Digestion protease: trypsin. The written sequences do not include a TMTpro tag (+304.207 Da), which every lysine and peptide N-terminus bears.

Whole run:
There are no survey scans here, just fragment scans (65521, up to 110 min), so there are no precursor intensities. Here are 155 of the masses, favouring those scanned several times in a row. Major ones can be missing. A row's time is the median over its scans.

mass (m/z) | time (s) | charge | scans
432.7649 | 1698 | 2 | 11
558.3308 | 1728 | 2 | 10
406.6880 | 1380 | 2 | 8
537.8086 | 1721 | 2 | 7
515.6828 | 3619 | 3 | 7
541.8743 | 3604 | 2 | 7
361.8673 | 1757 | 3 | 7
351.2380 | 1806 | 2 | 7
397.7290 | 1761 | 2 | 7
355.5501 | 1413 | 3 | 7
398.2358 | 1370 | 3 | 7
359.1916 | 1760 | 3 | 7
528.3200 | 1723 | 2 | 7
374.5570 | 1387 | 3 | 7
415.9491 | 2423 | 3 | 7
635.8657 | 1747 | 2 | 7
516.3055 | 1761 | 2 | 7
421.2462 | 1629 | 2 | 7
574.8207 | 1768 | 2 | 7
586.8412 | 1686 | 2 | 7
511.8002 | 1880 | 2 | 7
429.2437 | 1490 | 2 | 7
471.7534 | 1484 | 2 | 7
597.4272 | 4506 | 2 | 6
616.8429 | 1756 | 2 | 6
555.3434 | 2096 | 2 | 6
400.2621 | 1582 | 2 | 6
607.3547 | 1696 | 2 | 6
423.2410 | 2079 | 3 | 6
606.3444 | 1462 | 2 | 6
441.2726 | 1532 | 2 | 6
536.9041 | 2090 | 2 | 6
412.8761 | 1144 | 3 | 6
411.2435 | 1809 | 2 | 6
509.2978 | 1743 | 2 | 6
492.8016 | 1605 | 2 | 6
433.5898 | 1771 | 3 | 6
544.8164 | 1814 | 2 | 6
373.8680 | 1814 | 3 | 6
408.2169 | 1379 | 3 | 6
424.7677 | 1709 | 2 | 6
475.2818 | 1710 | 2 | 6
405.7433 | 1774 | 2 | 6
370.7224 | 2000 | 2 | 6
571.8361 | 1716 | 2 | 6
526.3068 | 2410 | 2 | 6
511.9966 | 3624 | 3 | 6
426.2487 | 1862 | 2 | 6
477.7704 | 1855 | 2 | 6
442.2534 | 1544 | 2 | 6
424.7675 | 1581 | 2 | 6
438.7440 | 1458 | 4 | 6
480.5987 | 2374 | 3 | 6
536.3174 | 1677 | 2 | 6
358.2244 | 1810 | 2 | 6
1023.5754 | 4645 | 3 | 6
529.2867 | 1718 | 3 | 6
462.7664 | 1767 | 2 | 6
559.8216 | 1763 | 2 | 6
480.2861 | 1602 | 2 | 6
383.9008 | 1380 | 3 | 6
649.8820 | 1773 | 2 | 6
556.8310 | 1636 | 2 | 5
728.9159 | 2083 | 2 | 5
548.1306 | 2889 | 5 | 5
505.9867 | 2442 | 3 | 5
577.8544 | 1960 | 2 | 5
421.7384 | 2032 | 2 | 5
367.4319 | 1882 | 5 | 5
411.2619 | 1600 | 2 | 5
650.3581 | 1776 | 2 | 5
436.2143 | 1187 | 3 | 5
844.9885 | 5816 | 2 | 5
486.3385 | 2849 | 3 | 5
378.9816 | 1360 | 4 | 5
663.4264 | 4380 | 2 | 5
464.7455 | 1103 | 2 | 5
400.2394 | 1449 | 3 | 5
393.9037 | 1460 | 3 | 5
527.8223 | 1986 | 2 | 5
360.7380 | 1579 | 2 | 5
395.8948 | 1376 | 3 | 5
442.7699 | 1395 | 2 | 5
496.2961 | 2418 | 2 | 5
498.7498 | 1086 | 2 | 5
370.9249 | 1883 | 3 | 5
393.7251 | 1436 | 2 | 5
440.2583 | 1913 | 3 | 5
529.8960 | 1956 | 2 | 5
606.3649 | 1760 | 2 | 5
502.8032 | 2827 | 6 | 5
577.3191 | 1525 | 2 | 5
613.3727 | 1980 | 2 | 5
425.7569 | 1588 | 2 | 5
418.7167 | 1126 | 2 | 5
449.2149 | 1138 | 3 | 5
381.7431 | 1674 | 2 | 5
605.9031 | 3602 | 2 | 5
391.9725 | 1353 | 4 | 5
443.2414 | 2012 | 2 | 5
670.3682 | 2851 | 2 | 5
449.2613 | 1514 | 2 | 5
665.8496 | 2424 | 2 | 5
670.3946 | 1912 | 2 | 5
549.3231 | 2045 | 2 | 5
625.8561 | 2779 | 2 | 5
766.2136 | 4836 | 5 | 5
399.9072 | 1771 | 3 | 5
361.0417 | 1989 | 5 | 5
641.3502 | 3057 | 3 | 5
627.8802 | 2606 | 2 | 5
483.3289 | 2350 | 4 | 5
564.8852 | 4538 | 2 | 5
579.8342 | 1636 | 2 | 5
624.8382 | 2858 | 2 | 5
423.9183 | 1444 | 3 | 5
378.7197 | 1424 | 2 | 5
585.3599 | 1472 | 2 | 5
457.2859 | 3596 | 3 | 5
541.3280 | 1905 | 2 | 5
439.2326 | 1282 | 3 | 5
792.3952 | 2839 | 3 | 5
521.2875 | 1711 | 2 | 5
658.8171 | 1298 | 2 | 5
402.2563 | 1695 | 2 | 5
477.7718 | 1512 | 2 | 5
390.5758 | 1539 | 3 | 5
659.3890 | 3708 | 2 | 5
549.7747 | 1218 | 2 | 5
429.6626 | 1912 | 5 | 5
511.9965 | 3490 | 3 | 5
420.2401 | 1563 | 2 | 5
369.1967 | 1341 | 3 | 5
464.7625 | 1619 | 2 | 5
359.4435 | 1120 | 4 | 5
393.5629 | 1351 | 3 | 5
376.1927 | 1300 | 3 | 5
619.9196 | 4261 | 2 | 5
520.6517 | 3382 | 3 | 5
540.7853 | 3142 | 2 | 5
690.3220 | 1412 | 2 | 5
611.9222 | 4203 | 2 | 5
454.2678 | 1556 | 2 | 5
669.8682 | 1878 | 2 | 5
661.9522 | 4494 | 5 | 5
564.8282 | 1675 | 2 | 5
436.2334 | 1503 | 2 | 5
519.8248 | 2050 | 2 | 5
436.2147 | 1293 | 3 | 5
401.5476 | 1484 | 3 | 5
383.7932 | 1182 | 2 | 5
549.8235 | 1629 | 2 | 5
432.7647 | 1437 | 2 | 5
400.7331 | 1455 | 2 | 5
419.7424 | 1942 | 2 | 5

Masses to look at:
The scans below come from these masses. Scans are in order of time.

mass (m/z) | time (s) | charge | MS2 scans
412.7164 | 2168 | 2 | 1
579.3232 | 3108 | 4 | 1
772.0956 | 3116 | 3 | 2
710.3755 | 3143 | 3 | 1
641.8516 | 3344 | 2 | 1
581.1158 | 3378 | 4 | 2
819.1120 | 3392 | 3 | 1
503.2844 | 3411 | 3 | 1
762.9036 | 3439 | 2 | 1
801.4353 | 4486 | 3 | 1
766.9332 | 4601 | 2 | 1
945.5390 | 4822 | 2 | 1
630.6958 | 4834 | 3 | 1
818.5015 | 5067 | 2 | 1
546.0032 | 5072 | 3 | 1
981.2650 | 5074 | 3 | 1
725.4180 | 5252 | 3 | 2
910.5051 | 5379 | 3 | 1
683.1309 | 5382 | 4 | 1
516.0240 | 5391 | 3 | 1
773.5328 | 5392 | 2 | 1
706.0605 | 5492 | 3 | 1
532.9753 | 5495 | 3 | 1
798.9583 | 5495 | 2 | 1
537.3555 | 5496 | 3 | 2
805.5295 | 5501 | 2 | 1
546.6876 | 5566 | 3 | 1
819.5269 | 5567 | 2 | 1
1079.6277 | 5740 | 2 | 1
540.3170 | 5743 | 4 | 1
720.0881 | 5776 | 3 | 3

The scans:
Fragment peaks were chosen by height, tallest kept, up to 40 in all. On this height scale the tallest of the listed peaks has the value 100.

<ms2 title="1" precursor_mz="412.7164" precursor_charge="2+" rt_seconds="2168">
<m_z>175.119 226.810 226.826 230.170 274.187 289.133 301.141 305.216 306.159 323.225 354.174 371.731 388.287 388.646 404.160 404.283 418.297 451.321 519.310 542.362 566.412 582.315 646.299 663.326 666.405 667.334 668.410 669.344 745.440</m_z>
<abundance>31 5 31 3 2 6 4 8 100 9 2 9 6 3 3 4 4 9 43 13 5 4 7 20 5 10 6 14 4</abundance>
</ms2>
Peptide: unassigned

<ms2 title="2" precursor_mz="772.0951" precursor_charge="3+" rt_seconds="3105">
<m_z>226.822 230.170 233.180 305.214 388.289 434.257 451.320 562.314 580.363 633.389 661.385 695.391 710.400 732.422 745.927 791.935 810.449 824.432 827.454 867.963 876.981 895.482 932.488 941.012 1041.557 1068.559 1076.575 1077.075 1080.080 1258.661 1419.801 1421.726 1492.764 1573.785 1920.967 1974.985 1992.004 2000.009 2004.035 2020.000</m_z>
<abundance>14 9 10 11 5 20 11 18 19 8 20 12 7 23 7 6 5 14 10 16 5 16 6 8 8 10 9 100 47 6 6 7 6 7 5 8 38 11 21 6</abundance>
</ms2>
Peptide: EQVAYYKEDEK - 99%
What each peak is: {"305.21": "intact tag", "434.26": "b1", "451.32": "y1", "562.31": "b2", "580.36": "y2", "633.39": "a3", "661.39": "b3", "695.39": "y3", "710.40": "y6 2+", "732.42": "b4", "745.93": "b7 2+", "791.94": "y7 2+", "810.45": "b8 2+", "824.43": "y4", "827.45": "y8 2+", "867.96": "b9 2+", "876.98": "y9 2+", "895.48": "b5", "932.49": "b10 2+", "941.01": "y10 2+", "1419.80": "y6"}

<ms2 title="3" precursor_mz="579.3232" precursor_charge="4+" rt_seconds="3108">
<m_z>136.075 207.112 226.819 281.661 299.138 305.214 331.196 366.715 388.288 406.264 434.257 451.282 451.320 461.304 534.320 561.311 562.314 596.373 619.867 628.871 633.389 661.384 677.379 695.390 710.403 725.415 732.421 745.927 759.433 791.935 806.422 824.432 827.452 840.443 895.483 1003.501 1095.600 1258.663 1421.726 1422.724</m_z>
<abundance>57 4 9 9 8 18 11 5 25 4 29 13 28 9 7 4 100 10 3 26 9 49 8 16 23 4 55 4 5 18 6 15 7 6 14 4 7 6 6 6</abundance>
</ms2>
Same neutral mass as scan 2, at another charge and at about the same time. Shared peaks include scan 2's b5, b7 2+, y1, y3, y4, y6 2+, y7 2+ and y8 2+.
Peptide: EQVAYYKEDEK - 99%
What each peak is: {"136.08": "immonium Y", "305.21": "intact tag", "406.26": "a1", "434.26": "b1", "451.32": "y1", "534.32": "a2", "562.31": "b2", "596.37": "internal-YK", "619.87": "y5-H2O 2+", "628.87": "y5 2+", "633.39": "a3", "661.38": "b3", "677.38": "y3-H2O", "695.39": "y3", "710.40": "y6 2+", "725.42": "internal-YKE", "732.42": "b4", "745.93": "b7 2+", "759.43": "internal-YYK", "791.94": "y7 2+", "806.42": "y4-H2O", "824.43": "y4", "827.45": "y8 2+", "840.44": "internal-YKED", "895.48": "b5"}

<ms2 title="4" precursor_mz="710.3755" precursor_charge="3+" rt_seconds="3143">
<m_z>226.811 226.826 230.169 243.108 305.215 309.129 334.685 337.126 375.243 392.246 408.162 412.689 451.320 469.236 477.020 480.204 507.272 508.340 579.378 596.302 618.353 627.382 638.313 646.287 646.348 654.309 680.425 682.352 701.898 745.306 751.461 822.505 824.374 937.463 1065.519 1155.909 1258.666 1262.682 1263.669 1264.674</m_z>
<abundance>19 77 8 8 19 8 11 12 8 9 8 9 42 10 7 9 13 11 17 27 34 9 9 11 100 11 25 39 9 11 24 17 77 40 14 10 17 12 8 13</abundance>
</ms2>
Peptide: SDMADLQNQAATQK - 99%
What each peak is: {"305.22": "intact tag", "392.25": "b1", "451.32": "y1", "507.27": "b2", "579.38": "y2", "638.31": "b3", "680.43": "y3", "751.46": "y4", "822.51": "y5", "824.37": "b5", "937.46": "b6", "1065.52": "b7"}

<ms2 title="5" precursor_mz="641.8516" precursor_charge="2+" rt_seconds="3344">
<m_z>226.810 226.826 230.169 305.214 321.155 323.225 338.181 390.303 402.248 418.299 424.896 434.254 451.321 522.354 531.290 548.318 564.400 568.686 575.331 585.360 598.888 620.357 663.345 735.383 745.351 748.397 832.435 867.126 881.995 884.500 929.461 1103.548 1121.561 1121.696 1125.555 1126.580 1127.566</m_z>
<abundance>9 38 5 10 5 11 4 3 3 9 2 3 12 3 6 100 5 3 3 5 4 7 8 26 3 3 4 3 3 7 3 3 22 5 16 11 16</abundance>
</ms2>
Peptide: LSDDPIYR - 98%
What each peak is: {"305.21": "intact tag", "321.16": "y2-NH3", "338.18": "y2", "390.30": "a1", "418.30": "b1", "531.29": "y4-NH3", "548.32": "y4", "620.36": "b3", "663.35": "y5", "735.38": "b4", "832.44": "b5"}

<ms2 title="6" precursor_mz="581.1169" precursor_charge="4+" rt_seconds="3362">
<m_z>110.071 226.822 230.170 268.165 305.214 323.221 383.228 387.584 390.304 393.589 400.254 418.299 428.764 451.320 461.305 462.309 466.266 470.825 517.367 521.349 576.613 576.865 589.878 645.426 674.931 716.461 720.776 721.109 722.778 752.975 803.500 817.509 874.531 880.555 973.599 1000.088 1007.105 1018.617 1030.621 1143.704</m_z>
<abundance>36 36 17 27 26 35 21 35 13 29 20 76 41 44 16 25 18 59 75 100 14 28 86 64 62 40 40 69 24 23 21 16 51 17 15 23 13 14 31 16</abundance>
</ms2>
Peptide: IVQATGVGLHTGKK - 99%
What each peak is: {"110.07": "immonium H", "305.21": "intact tag", "390.30": "a1", "393.59": "y5 3+", "418.30": "b1", "451.32": "y1", "462.31": "y3-NH3 2+", "470.83": "y3 2+", "517.37": "b2", "521.35": "y4 2+", "576.61": "precursor-H2O 4+", "576.87": "precursor-NH3 4+", "589.88": "y5 2+", "645.43": "b3", "674.93": "y7 2+", "716.46": "b4", "752.98": "y9 2+", "803.50": "y10 2+", "817.51": "b5", "874.53": "b6", "973.60": "b7", "1030.62": "b8", "1143.70": "b9"}

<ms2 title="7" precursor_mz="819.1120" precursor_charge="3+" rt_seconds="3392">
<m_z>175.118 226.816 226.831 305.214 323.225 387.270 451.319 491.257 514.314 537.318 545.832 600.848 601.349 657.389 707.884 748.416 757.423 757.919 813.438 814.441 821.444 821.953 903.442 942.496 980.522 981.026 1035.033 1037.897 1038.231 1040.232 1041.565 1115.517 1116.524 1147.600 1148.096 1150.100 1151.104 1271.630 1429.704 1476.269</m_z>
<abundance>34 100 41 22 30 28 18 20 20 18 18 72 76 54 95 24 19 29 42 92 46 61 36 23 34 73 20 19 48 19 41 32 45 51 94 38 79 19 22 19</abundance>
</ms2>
Peptide: RLPQVEGTGGDVQPSQDLVR - 90%
What each peak is: {"175.12": "y1", "305.21": "intact tag", "387.27": "y3", "514.31": "b6 2+", "707.88": "b11 2+", "748.42": "b12-H2O 2+", "757.42": "b12 2+", "757.92": "b12 2+ M+1", "813.44": "precursor-NH3 3+", "814.44": "y7", "821.44": "b13 2+", "821.95": "b13 2+ M+1", "942.50": "y8", "1035.03": "b17 2+", "1041.57": "y9"}

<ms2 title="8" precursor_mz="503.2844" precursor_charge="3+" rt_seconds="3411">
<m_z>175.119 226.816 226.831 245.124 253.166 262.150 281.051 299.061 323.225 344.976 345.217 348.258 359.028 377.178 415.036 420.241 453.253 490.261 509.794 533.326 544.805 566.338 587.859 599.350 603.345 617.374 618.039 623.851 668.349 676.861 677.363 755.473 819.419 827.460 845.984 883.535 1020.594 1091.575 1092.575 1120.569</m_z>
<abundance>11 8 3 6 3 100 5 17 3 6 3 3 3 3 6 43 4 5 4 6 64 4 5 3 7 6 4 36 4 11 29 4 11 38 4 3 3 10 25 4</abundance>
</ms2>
Peptide: DLRSELLDSR - 99%
What each peak is: {"175.12": "y1", "245.12": "y2-NH3", "262.15": "y2", "345.22": "b3 2+", "377.18": "y3", "420.24": "b1", "453.25": "b5 2+", "490.26": "y4", "509.79": "b6 2+", "533.33": "b2", "544.81": "y9 2+", "566.34": "b7 2+", "603.35": "y5", "623.85": "b8 2+", "819.42": "y7"}

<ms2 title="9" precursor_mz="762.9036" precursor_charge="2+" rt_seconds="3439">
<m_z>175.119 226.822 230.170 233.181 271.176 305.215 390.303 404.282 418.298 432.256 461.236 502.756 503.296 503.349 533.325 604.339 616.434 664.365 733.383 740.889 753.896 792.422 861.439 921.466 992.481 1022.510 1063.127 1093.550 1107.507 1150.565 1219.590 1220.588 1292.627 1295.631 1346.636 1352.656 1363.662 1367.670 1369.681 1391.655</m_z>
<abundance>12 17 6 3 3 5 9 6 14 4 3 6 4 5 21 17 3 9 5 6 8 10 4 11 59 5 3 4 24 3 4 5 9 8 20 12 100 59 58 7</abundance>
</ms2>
Peptide: IDMQETAGSLR - 99%
What each peak is: {"175.12": "y1", "271.18": "y2-NH3", "305.22": "intact tag", "390.30": "a1", "418.30": "b1", "432.26": "y4", "503.30": "y5", "533.33": "b2", "604.34": "y6", "664.37": "b3", "733.38": "y7", "753.90": "precursor-H2O 2+", "792.42": "b4", "861.44": "y8", "921.47": "b5", "992.48": "y9", "1022.51": "b6", "1093.55": "b7", "1107.51": "y10", "1150.57": "b8", "1219.59": "b9-H2O", "1220.59": "b9-H2O M+1"}

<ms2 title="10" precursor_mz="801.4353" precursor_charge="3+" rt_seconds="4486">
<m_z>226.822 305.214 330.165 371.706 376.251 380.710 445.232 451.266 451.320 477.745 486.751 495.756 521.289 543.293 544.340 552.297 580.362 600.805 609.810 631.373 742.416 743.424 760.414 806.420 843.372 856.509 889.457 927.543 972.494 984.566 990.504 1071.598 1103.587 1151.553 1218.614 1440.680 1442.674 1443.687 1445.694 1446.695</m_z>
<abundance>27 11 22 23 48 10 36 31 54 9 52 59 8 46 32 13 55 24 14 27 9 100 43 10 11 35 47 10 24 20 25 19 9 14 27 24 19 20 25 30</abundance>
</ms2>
Peptide: APASEETLDLSGAIYEK - 99%
What each peak is: {"305.21": "intact tag", "330.17": "internal-TLD", "376.25": "b1", "451.32": "y1", "544.34": "b3", "580.36": "y2", "631.37": "b4", "743.42": "y3", "760.41": "b5", "856.51": "y4", "889.46": "b6", "927.54": "y5", "972.49": "b7-H2O", "984.57": "y6", "990.50": "b7", "1071.60": "y7", "1103.59": "b8", "1218.61": "b9"}

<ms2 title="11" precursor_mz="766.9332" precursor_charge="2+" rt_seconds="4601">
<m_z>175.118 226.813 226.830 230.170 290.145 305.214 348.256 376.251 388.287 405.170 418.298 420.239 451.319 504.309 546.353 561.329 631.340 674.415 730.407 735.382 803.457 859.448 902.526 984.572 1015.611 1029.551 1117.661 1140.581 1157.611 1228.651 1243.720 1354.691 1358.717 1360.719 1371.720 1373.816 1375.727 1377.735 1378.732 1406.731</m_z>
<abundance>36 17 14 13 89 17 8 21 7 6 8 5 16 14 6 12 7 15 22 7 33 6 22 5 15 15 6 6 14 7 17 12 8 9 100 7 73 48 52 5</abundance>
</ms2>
Peptide: AQGIEVLLDDR - 99%
What each peak is: {"175.12": "y1", "290.15": "y2", "305.21": "intact tag", "348.26": "a1", "376.25": "b1", "405.17": "y3", "504.31": "b2", "561.33": "b3", "631.34": "y5", "674.42": "b4", "730.41": "y6", "803.46": "b5", "859.45": "y7", "902.53": "b6", "1015.61": "b7", "1029.55": "y9", "1140.58": "y10-NH3", "1157.61": "y10", "1243.72": "b9"}

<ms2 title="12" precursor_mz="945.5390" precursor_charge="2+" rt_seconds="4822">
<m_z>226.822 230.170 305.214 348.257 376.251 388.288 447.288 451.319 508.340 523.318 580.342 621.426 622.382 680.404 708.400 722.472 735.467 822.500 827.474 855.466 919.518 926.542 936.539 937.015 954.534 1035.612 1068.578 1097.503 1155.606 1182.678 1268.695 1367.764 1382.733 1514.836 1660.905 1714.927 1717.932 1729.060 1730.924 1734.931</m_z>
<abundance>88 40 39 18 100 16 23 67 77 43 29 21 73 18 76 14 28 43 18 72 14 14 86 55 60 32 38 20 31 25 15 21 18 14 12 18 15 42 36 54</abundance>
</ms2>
Peptide: AFGQFVNSLNGK - 99%
What each peak is: {"305.21": "intact tag", "348.26": "a1", "376.25": "b1", "451.32": "y1", "508.34": "y2", "523.32": "b2", "580.34": "b3", "622.38": "y3", "680.40": "a4", "708.40": "b4", "735.47": "y4", "822.50": "y5", "827.47": "a5", "855.47": "b5", "919.52": "y6-NH3", "926.54": "a6", "936.54": "y6", "954.53": "b6", "1035.61": "y7", "1068.58": "b7", "1155.61": "b8", "1182.68": "y8", "1268.70": "b9", "1367.76": "y10", "1382.73": "b10", "1514.84": "y11"}

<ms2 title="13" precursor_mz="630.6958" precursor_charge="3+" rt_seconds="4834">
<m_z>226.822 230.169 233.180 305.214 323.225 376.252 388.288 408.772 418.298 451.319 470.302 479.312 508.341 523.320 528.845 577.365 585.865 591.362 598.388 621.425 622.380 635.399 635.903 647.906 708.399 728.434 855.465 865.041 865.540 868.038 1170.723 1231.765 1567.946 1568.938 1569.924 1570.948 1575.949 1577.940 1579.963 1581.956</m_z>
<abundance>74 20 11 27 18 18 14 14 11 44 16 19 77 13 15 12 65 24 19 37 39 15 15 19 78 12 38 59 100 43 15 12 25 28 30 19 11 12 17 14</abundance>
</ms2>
Same neutral mass as scan 12, at another charge and at about the same time. The peaks in common include that scan's b1, b2, b4, b5, y1, y2 and y3.
Peptide: AFGQFVNSLNGK - 99%
What each peak is: {"305.21": "intact tag", "376.25": "b1", "451.32": "y1", "508.34": "y2", "523.32": "b2", "622.38": "y3", "708.40": "b4", "855.47": "b5"}

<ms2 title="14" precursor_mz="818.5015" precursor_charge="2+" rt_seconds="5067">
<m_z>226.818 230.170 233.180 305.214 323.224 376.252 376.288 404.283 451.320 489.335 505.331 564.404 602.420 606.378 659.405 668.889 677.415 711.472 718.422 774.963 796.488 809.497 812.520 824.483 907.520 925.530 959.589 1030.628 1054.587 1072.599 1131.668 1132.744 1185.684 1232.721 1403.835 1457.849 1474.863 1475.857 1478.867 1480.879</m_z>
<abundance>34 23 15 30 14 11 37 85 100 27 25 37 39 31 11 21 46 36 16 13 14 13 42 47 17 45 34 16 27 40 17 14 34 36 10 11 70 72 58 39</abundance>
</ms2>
Peptide: VTTAFTFIK - 99%
What each peak is: {"305.21": "intact tag", "376.29": "a1", "404.28": "b1", "451.32": "y1", "505.33": "b2", "564.40": "y2", "606.38": "b3", "659.41": "b4-H2O", "677.42": "b4", "711.47": "y3", "796.49": "a5", "809.50": "precursor-H2O 2+", "812.52": "y4", "824.48": "b5", "907.52": "b6-H2O", "925.53": "b6", "959.59": "y5", "1030.63": "y6", "1054.59": "b7-H2O", "1072.60": "b7", "1131.67": "y7", "1185.68": "b8", "1232.72": "y8"}

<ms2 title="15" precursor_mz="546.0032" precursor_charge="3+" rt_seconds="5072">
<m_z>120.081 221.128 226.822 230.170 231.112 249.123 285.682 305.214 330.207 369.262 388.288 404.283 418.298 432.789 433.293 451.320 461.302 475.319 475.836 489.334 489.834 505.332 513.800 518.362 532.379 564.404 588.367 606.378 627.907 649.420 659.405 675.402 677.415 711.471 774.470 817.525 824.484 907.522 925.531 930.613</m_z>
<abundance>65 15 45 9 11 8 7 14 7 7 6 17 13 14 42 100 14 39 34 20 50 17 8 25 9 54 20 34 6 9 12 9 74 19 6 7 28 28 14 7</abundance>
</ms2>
The same neutral mass as scan 14, in a different charge state and at about the same time. Shared peaks include scan 14's b2, b3, b4, b5, b6, y1, y2 and y3.
Peptide: VTTAFTFIK - 99%
What each peak is: {"120.08": "immonium F", "221.13": "internal-FT-CO", "231.11": "internal-FT-H2O", "249.12": "internal-FT", "305.21": "intact tag", "404.28": "b1", "451.32": "y1", "505.33": "b2", "564.40": "y2", "588.37": "b3-H2O", "606.38": "b3", "649.42": "a4", "659.41": "b4-H2O", "677.42": "b4", "711.47": "y3", "824.48": "b5", "907.52": "b6-H2O", "925.53": "b6"}

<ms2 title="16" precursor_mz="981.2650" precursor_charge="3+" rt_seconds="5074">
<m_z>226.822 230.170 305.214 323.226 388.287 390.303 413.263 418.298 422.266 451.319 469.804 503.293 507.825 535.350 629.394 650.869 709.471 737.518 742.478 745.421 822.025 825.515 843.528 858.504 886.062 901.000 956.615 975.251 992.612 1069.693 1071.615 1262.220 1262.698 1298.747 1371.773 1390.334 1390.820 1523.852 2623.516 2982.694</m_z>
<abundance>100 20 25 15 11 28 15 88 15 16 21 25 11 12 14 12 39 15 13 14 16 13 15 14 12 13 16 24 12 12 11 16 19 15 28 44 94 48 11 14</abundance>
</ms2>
Peptide: KTFKPQGAVNVILESALGR isolated at M+1 - 99%
What each peak is: {"305.21": "intact tag", "503.29": "y5", "709.47": "b4 2+", "737.52": "b1", "745.42": "y7", "822.03": "b6 2+", "858.50": "y8", "886.06": "b8 2+", "975.25": "precursor-NH3 3+", "992.61": "b10 2+", "1071.62": "y10", "1298.75": "y13", "1523.85": "y15"}

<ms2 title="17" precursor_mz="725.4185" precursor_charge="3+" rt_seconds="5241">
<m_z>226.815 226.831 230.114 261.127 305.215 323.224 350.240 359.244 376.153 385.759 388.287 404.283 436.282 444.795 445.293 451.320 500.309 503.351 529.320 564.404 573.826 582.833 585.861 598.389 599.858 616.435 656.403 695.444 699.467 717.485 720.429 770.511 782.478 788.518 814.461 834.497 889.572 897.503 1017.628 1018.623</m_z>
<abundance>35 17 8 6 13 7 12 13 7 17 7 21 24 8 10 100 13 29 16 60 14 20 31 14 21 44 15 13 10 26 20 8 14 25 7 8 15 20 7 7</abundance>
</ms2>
Peptide: VVITATQM(+15.99)LDSMIK - 99%
What each peak is: {"230.11": "internal-TQ", "261.13": "internal-M(+15.99)L", "305.22": "intact tag", "376.15": "internal-M(+15.99)LD", "404.28": "b1", "451.32": "y1", "503.35": "b2", "564.40": "y2", "616.44": "b3", "695.44": "y3", "699.47": "b4-H2O", "717.49": "b4", "770.51": "b5-H2O", "782.48": "y4", "788.52": "b5", "889.57": "b6", "897.50": "y5", "1017.63": "b7", "1018.62": "b7 M+1"}

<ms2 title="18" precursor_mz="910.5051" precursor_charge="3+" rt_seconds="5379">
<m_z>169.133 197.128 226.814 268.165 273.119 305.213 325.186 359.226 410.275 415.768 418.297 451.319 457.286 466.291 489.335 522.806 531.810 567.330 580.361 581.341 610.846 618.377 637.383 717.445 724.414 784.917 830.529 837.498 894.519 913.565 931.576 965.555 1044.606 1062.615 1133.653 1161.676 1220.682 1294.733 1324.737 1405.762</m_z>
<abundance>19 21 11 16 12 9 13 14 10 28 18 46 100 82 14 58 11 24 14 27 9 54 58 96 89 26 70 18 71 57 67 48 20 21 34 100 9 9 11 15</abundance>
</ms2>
Peptide: LAEVLTMASGQYPVAGLSGEK - 99%
What each peak is: {"169.13": "internal-PV-CO", "197.13": "internal-PV", "268.17": "internal-PVA", "273.12": "internal-SGQ", "305.21": "intact tag", "325.19": "internal-PVAG", "418.30": "b1", "451.32": "y1", "489.34": "b2", "580.36": "y2", "581.34": "y9 2+", "618.38": "b3", "637.38": "y3", "717.45": "b4", "724.41": "y4", "830.53": "b5", "837.50": "y5", "894.52": "y6", "913.57": "b6-H2O", "931.58": "b6", "965.56": "y7", "1044.61": "b7-H2O", "1062.62": "b7", "1133.65": "b8", "1161.68": "y9", "1220.68": "b9", "1324.74": "y10", "1405.76": "b11"}

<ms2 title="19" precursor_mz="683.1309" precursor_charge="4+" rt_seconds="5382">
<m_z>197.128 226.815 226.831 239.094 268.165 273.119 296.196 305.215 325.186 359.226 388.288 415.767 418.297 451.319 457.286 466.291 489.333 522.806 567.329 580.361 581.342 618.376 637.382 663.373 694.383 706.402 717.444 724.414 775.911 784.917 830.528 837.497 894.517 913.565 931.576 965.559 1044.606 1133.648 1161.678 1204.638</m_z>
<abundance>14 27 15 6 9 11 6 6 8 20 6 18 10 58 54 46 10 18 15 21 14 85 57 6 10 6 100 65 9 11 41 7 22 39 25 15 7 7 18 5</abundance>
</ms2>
Same neutral mass as scan 18, at another charge and at about the same time. Recurring here: scan 18's y2, y3, y4, y5, y6, y7, y9 and y9 2+.
Peptide: LAEVLTMASGQYPVAGLSGEK - 99%
What each peak is: {"197.13": "internal-PV", "268.17": "internal-PVA", "273.12": "internal-SGQ", "305.22": "intact tag", "325.19": "internal-PVAG", "418.30": "b1", "451.32": "y1", "489.33": "b2", "580.36": "y2", "581.34": "y9 2+", "618.38": "b3", "637.38": "y3", "706.40": "y4-H2O", "717.44": "b4", "724.41": "y4", "830.53": "b5", "837.50": "y5", "894.52": "y6", "913.57": "b6-H2O", "931.58": "b6", "965.56": "y7", "1044.61": "b7-H2O", "1133.65": "b8", "1161.68": "y9"}

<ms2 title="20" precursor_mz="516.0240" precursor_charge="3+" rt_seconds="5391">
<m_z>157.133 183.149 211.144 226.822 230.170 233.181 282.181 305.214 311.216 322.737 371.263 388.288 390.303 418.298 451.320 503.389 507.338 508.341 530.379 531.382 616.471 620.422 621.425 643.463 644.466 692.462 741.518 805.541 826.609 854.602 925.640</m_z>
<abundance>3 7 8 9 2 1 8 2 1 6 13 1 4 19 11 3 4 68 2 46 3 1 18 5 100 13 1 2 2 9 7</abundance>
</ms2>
Peptide: LILPLAIGK - 99%
What each peak is: {"183.15": "internal-LP-CO", "211.14": "internal-LP", "282.18": "internal-PLA", "305.21": "intact tag", "311.22": "y3 2+", "390.30": "a1", "418.30": "b1", "451.32": "y1", "503.39": "a2", "508.34": "y2", "531.38": "b2", "616.47": "a3", "621.43": "y3", "644.47": "b3", "692.46": "y4", "741.52": "b4", "805.54": "y5", "826.61": "a5", "854.60": "b5", "925.64": "b6"}

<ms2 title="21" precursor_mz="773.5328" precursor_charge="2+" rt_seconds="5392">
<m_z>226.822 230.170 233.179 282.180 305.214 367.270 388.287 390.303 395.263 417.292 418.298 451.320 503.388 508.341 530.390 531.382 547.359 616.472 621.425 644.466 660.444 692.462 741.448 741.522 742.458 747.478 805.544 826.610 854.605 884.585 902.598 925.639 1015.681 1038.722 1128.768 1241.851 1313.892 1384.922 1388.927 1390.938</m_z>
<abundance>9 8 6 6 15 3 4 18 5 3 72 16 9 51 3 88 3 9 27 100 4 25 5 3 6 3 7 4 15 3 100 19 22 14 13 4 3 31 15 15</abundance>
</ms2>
The same neutral mass as scan 20, at another charge and at about the same time. Recurring here: that scan's b4, b5, b6, y1, y2, y3, y4 and y5.
Peptide: LILPLAIGK - 99%
What each peak is: {"282.18": "internal-PLA", "305.21": "intact tag", "390.30": "a1", "395.26": "internal-LPLA", "418.30": "b1", "451.32": "y1", "503.39": "a2", "508.34": "y2", "531.38": "b2", "616.47": "a3", "621.43": "y3", "644.47": "b3", "692.46": "y4", "741.52": "b4", "805.54": "y5", "826.61": "a5", "854.61": "b5", "902.60": "y6", "925.64": "b6", "1015.68": "y7", "1038.72": "b7", "1128.77": "y8"}

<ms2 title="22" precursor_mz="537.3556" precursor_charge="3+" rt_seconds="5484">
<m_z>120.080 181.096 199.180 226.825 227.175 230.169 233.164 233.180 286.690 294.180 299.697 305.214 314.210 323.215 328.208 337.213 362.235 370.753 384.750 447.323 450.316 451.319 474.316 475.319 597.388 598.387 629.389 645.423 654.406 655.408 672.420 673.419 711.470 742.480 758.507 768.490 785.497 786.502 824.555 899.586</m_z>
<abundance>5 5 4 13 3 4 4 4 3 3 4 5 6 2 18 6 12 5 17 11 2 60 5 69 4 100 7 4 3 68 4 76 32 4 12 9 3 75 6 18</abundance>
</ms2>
Peptide: GIPTLLLFK - 99%
What each peak is: {"120.08": "immonium F", "199.18": "internal-LL-CO", "227.18": "internal-LL", "299.70": "y2 2+", "305.21": "intact tag", "362.24": "b1", "447.32": "a2", "451.32": "y1", "475.32": "b2", "598.39": "y2", "645.42": "a4", "655.41": "b4-H2O", "673.42": "b4", "711.47": "y3", "758.51": "a5", "768.49": "b5-H2O", "786.50": "b5", "824.56": "y4", "899.59": "b6"}

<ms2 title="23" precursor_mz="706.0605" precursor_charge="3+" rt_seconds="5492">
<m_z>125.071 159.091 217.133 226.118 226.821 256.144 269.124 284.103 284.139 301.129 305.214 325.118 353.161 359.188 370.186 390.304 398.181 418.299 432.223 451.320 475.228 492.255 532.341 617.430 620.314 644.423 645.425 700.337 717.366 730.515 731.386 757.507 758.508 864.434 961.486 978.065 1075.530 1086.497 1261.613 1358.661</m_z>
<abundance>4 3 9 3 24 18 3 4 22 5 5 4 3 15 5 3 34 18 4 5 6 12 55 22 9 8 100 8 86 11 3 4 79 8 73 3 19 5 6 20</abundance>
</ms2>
Peptide: INLIPWNPFPGAPYGR - 99%
What each peak is: {"159.09": "immonium W", "226.12": "internal-PGA", "256.14": "internal-PW-CO", "284.14": "internal-PW", "301.13": "internal-WN", "305.21": "intact tag", "359.19": "y7 2+", "390.30": "a1", "398.18": "internal-PWN", "418.30": "b1", "475.23": "y4-NH3", "492.26": "y4", "532.34": "b2", "617.43": "a3", "620.31": "y6", "645.43": "b3", "700.34": "y7-NH3", "717.37": "y7", "730.52": "a4", "758.51": "b4", "864.43": "y8", "961.49": "y9", "1075.53": "y10", "1261.61": "y11", "1358.66": "y12"}

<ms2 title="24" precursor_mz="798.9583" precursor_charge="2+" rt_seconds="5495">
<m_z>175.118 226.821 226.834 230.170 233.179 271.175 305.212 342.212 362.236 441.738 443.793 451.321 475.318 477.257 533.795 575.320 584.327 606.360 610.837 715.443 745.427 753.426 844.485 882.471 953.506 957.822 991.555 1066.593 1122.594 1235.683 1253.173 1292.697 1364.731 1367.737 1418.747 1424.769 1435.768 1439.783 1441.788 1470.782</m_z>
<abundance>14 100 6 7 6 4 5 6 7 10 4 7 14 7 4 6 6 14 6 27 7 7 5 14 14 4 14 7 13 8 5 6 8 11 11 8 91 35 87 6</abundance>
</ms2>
Peptide: GLMFEALTAAIR - 99%
What each peak is: {"175.12": "y1", "271.18": "y2-NH3", "305.21": "intact tag", "342.21": "y3-NH3", "362.24": "b1", "475.32": "b2", "606.36": "b3", "715.44": "y7", "753.43": "b4", "844.49": "y8", "882.47": "b5", "953.51": "b6", "991.56": "y9", "1066.59": "b7", "1122.59": "y10", "1235.68": "y11"}

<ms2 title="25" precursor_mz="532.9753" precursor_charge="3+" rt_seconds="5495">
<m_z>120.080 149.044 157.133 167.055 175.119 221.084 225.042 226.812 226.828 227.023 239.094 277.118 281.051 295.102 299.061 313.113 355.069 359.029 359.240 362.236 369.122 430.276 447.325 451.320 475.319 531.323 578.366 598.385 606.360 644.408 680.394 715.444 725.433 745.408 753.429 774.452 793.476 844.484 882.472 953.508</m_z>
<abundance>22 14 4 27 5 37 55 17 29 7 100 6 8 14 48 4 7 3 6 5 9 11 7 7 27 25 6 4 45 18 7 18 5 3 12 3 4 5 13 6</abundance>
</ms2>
Same neutral mass as scan 24, in a different charge state and at about the same time. Recurring here: that scan's b2, b3, b4, b5, b6, y1, y7 and y8.
Peptide: GLMFEALTAAIR - 99%
What each peak is: {"120.08": "immonium F", "175.12": "y1", "359.24": "y3", "362.24": "b1", "430.28": "y4", "447.33": "a2", "475.32": "b2", "531.32": "y5", "578.37": "a3", "606.36": "b3", "644.41": "y6", "715.44": "y7", "725.43": "a4", "753.43": "b4", "844.48": "y8", "882.47": "b5", "953.51": "b6"}

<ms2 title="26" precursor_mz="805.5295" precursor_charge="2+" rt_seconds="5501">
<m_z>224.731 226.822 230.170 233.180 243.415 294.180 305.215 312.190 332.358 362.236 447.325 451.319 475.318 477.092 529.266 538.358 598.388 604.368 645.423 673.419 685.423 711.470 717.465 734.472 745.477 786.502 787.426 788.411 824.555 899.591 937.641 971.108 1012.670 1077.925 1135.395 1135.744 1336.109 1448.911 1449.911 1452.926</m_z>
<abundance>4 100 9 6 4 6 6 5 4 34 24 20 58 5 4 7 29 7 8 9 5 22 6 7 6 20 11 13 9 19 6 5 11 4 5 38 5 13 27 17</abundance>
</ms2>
The same neutral mass as scan 22, at another charge and at about the same time. The peaks in common include scan 22's b2, b4, b5, b6, y1, y2, y3 and y4.
Peptide: GIPTLLLFK - 99%
What each peak is: {"294.18": "internal-IPT-H2O", "305.22": "intact tag", "312.19": "internal-IPT", "362.24": "b1", "447.33": "a2", "451.32": "y1", "475.32": "b2", "538.36": "internal-PTLLL", "598.39": "y2", "645.42": "a4", "673.42": "b4", "685.42": "internal-PTLLLF", "711.47": "y3", "786.50": "b5", "824.56": "y4", "899.59": "b6", "937.64": "y5", "1012.67": "b7", "1135.74": "y7"}

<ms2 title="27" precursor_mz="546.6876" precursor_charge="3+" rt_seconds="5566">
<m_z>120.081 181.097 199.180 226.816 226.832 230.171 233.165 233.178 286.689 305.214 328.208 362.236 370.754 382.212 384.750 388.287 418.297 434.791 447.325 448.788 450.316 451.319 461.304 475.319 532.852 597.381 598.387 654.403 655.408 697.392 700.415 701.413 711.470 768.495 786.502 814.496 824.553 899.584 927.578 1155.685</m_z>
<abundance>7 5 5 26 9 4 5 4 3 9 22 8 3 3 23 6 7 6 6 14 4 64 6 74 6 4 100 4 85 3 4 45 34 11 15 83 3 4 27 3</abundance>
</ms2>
Relative to scan 22, the neutral mass is about 28.00 Da heavier. The peaks in common include scan 22's b1, b2, y1, y2, y3 and y4. Moved by the same mass: that scan's b4 to 701.41, b5 to 814.50, b6 to 927.58.
Peptide: GIPT(+27.99)LLLFK - 90%
What each peak is: {"120.08": "immonium F", "305.21": "intact tag", "362.24": "b1", "447.33": "a2", "451.32": "y1", "475.32": "b2", "598.39": "y2", "701.41": "b4", "711.47": "y3", "786.50": "a5", "814.50": "b5", "824.55": "y4", "899.58": "a6", "927.58": "b6"}

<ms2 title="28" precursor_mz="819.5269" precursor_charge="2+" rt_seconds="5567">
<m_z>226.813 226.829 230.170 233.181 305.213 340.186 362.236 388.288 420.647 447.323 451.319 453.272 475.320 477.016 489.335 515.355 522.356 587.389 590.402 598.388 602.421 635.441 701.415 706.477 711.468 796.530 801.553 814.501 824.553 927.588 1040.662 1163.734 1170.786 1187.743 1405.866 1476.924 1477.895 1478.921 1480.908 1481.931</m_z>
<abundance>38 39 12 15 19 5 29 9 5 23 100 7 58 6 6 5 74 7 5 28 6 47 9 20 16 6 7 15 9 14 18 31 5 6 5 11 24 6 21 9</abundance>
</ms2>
The same neutral mass as scan 27, in a different charge state and at about the same time. Recurring here: that scan's b2, b4, b5, b6, y1, y2, y3 and y4.
Peptide: GIPT(+27.99)LLLFK - 90%
What each peak is: {"305.21": "intact tag", "340.19": "internal-IPT(+27.99)", "362.24": "b1", "447.32": "a2", "451.32": "y1", "453.27": "internal-IPT(+27.99)L", "475.32": "b2", "598.39": "y2", "701.42": "b4", "711.47": "y3", "814.50": "b5", "824.55": "y4", "927.59": "b6", "1040.66": "b7", "1163.73": "y7", "1187.74": "b8"}

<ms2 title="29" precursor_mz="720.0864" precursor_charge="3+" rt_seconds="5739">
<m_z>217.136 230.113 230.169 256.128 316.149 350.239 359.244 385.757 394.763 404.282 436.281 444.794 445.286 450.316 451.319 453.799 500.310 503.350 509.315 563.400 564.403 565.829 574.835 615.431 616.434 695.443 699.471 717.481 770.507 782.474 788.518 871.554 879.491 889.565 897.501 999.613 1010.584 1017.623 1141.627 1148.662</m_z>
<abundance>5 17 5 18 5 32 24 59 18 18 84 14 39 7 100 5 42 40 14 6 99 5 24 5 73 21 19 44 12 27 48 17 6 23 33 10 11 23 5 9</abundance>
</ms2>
Relative to scan 17, the neutral mass is about 16.00 Da lighter. The peaks in common include that scan's b5, b6, b7, y1, y2, y3, y4 and y5.
Peptide: VVITATQMLDSMIK - 99%
What each peak is: {"230.11": "internal-TQ", "316.15": "internal-LDS", "404.28": "b1", "451.32": "y1", "503.35": "b2", "564.40": "y2", "616.43": "b3", "695.44": "y3", "699.47": "b4-H2O", "717.48": "b4", "770.51": "b5-H2O", "782.47": "y4", "788.52": "b5", "871.55": "b6-H2O", "879.49": "y5-H2O", "889.57": "b6", "897.50": "y5", "999.61": "b7-H2O", "1010.58": "y6", "1017.62": "b7", "1141.63": "y7", "1148.66": "b8"}

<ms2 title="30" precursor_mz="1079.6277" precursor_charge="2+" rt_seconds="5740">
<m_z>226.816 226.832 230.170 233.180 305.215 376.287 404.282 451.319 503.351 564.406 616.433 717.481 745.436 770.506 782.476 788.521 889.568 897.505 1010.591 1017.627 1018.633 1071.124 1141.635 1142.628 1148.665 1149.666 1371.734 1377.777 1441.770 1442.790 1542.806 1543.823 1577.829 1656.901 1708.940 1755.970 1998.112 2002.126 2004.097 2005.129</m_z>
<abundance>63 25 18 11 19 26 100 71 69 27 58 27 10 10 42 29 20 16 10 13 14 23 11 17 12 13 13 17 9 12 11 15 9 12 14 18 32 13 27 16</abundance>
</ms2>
The same neutral mass as scan 29, at another charge and at about the same time. Shared peaks include that scan's b7, b8, y1, y2, y4, y5, y6 and y7.
Peptide: VVITATQMLDSMIK - 99%
What each peak is: {"305.22": "intact tag", "376.29": "a1", "404.28": "b1", "451.32": "y1", "503.35": "b2", "564.41": "y2", "616.43": "b3", "717.48": "b4", "770.51": "b5-H2O", "782.48": "y4", "788.52": "b5", "889.57": "b6", "897.51": "y5", "1010.59": "y6", "1017.63": "b7", "1018.63": "b7 M+1", "1071.12": "precursor-NH3 2+", "1141.64": "y7", "1148.67": "b8", "1149.67": "b8 M+1", "1441.77": "y10", "1542.81": "y11", "1577.83": "b12-NH3"}

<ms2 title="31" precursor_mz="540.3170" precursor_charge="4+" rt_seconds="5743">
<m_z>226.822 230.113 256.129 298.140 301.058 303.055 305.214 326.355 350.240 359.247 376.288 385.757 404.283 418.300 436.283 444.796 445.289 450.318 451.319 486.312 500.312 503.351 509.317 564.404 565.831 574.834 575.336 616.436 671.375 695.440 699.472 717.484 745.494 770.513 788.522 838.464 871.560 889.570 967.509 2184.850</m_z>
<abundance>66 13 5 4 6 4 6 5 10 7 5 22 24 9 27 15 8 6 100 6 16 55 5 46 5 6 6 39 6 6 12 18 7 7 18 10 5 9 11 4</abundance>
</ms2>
Same neutral mass as scan 29, in a different charge state and at about the same time. The peaks in common include scan 29's b2, b3, b4, b5, b6, y1, y2 and y3.
Peptide: VVITATQMLDSMIK - 99%
What each peak is: {"230.11": "internal-TQ", "305.21": "intact tag", "376.29": "a1", "404.28": "b1", "451.32": "y1", "503.35": "b2", "564.40": "y2", "616.44": "b3", "695.44": "y3", "699.47": "b4-H2O", "717.48": "b4", "770.51": "b5-H2O", "788.52": "b5", "871.56": "b6-H2O", "889.57": "b6"}

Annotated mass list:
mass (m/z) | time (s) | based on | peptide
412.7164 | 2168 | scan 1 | no label
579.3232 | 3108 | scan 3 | EQVAYYKEDEK
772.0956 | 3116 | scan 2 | EQVAYYKEDEK
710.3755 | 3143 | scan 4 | SDMADLQNQAATQK
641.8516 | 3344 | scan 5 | LSDDPIYR
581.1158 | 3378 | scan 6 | IVQATGVGLHTGKK
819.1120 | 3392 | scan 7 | RLPQVEGTGGDVQPSQDLVR
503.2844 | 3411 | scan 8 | DLRSELLDSR
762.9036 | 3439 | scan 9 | IDMQETAGSLR
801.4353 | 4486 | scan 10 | APASEETLDLSGAIYEK
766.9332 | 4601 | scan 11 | AQGIEVLLDDR
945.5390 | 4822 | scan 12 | AFGQFVNSLNGK
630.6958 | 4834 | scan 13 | AFGQFVNSLNGK
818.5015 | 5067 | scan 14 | VTTAFTFIK
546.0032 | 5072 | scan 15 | VTTAFTFIK
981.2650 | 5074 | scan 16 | KTFKPQGAVNVILESALGR isolated at M+1
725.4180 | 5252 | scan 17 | VVITATQM(+15.99)LDSMIK
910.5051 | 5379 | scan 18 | LAEVLTMASGQYPVAGLSGEK
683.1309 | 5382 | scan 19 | LAEVLTMASGQYPVAGLSGEK
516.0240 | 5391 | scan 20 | LILPLAIGK
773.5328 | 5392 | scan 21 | LILPLAIGK
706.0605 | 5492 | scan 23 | INLIPWNPFPGAPYGR
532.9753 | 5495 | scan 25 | GLMFEALTAAIR
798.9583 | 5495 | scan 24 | GLMFEALTAAIR
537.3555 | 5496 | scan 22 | GIPTLLLFK
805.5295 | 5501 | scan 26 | GIPTLLLFK
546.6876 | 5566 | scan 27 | GIPT(+27.99)LLLFK
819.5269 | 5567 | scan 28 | GIPT(+27.99)LLLFK
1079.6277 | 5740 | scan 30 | VVITATQMLDSMIK
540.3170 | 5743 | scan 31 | VVITATQMLDSMIK
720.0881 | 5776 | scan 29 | VVITATQMLDSMIK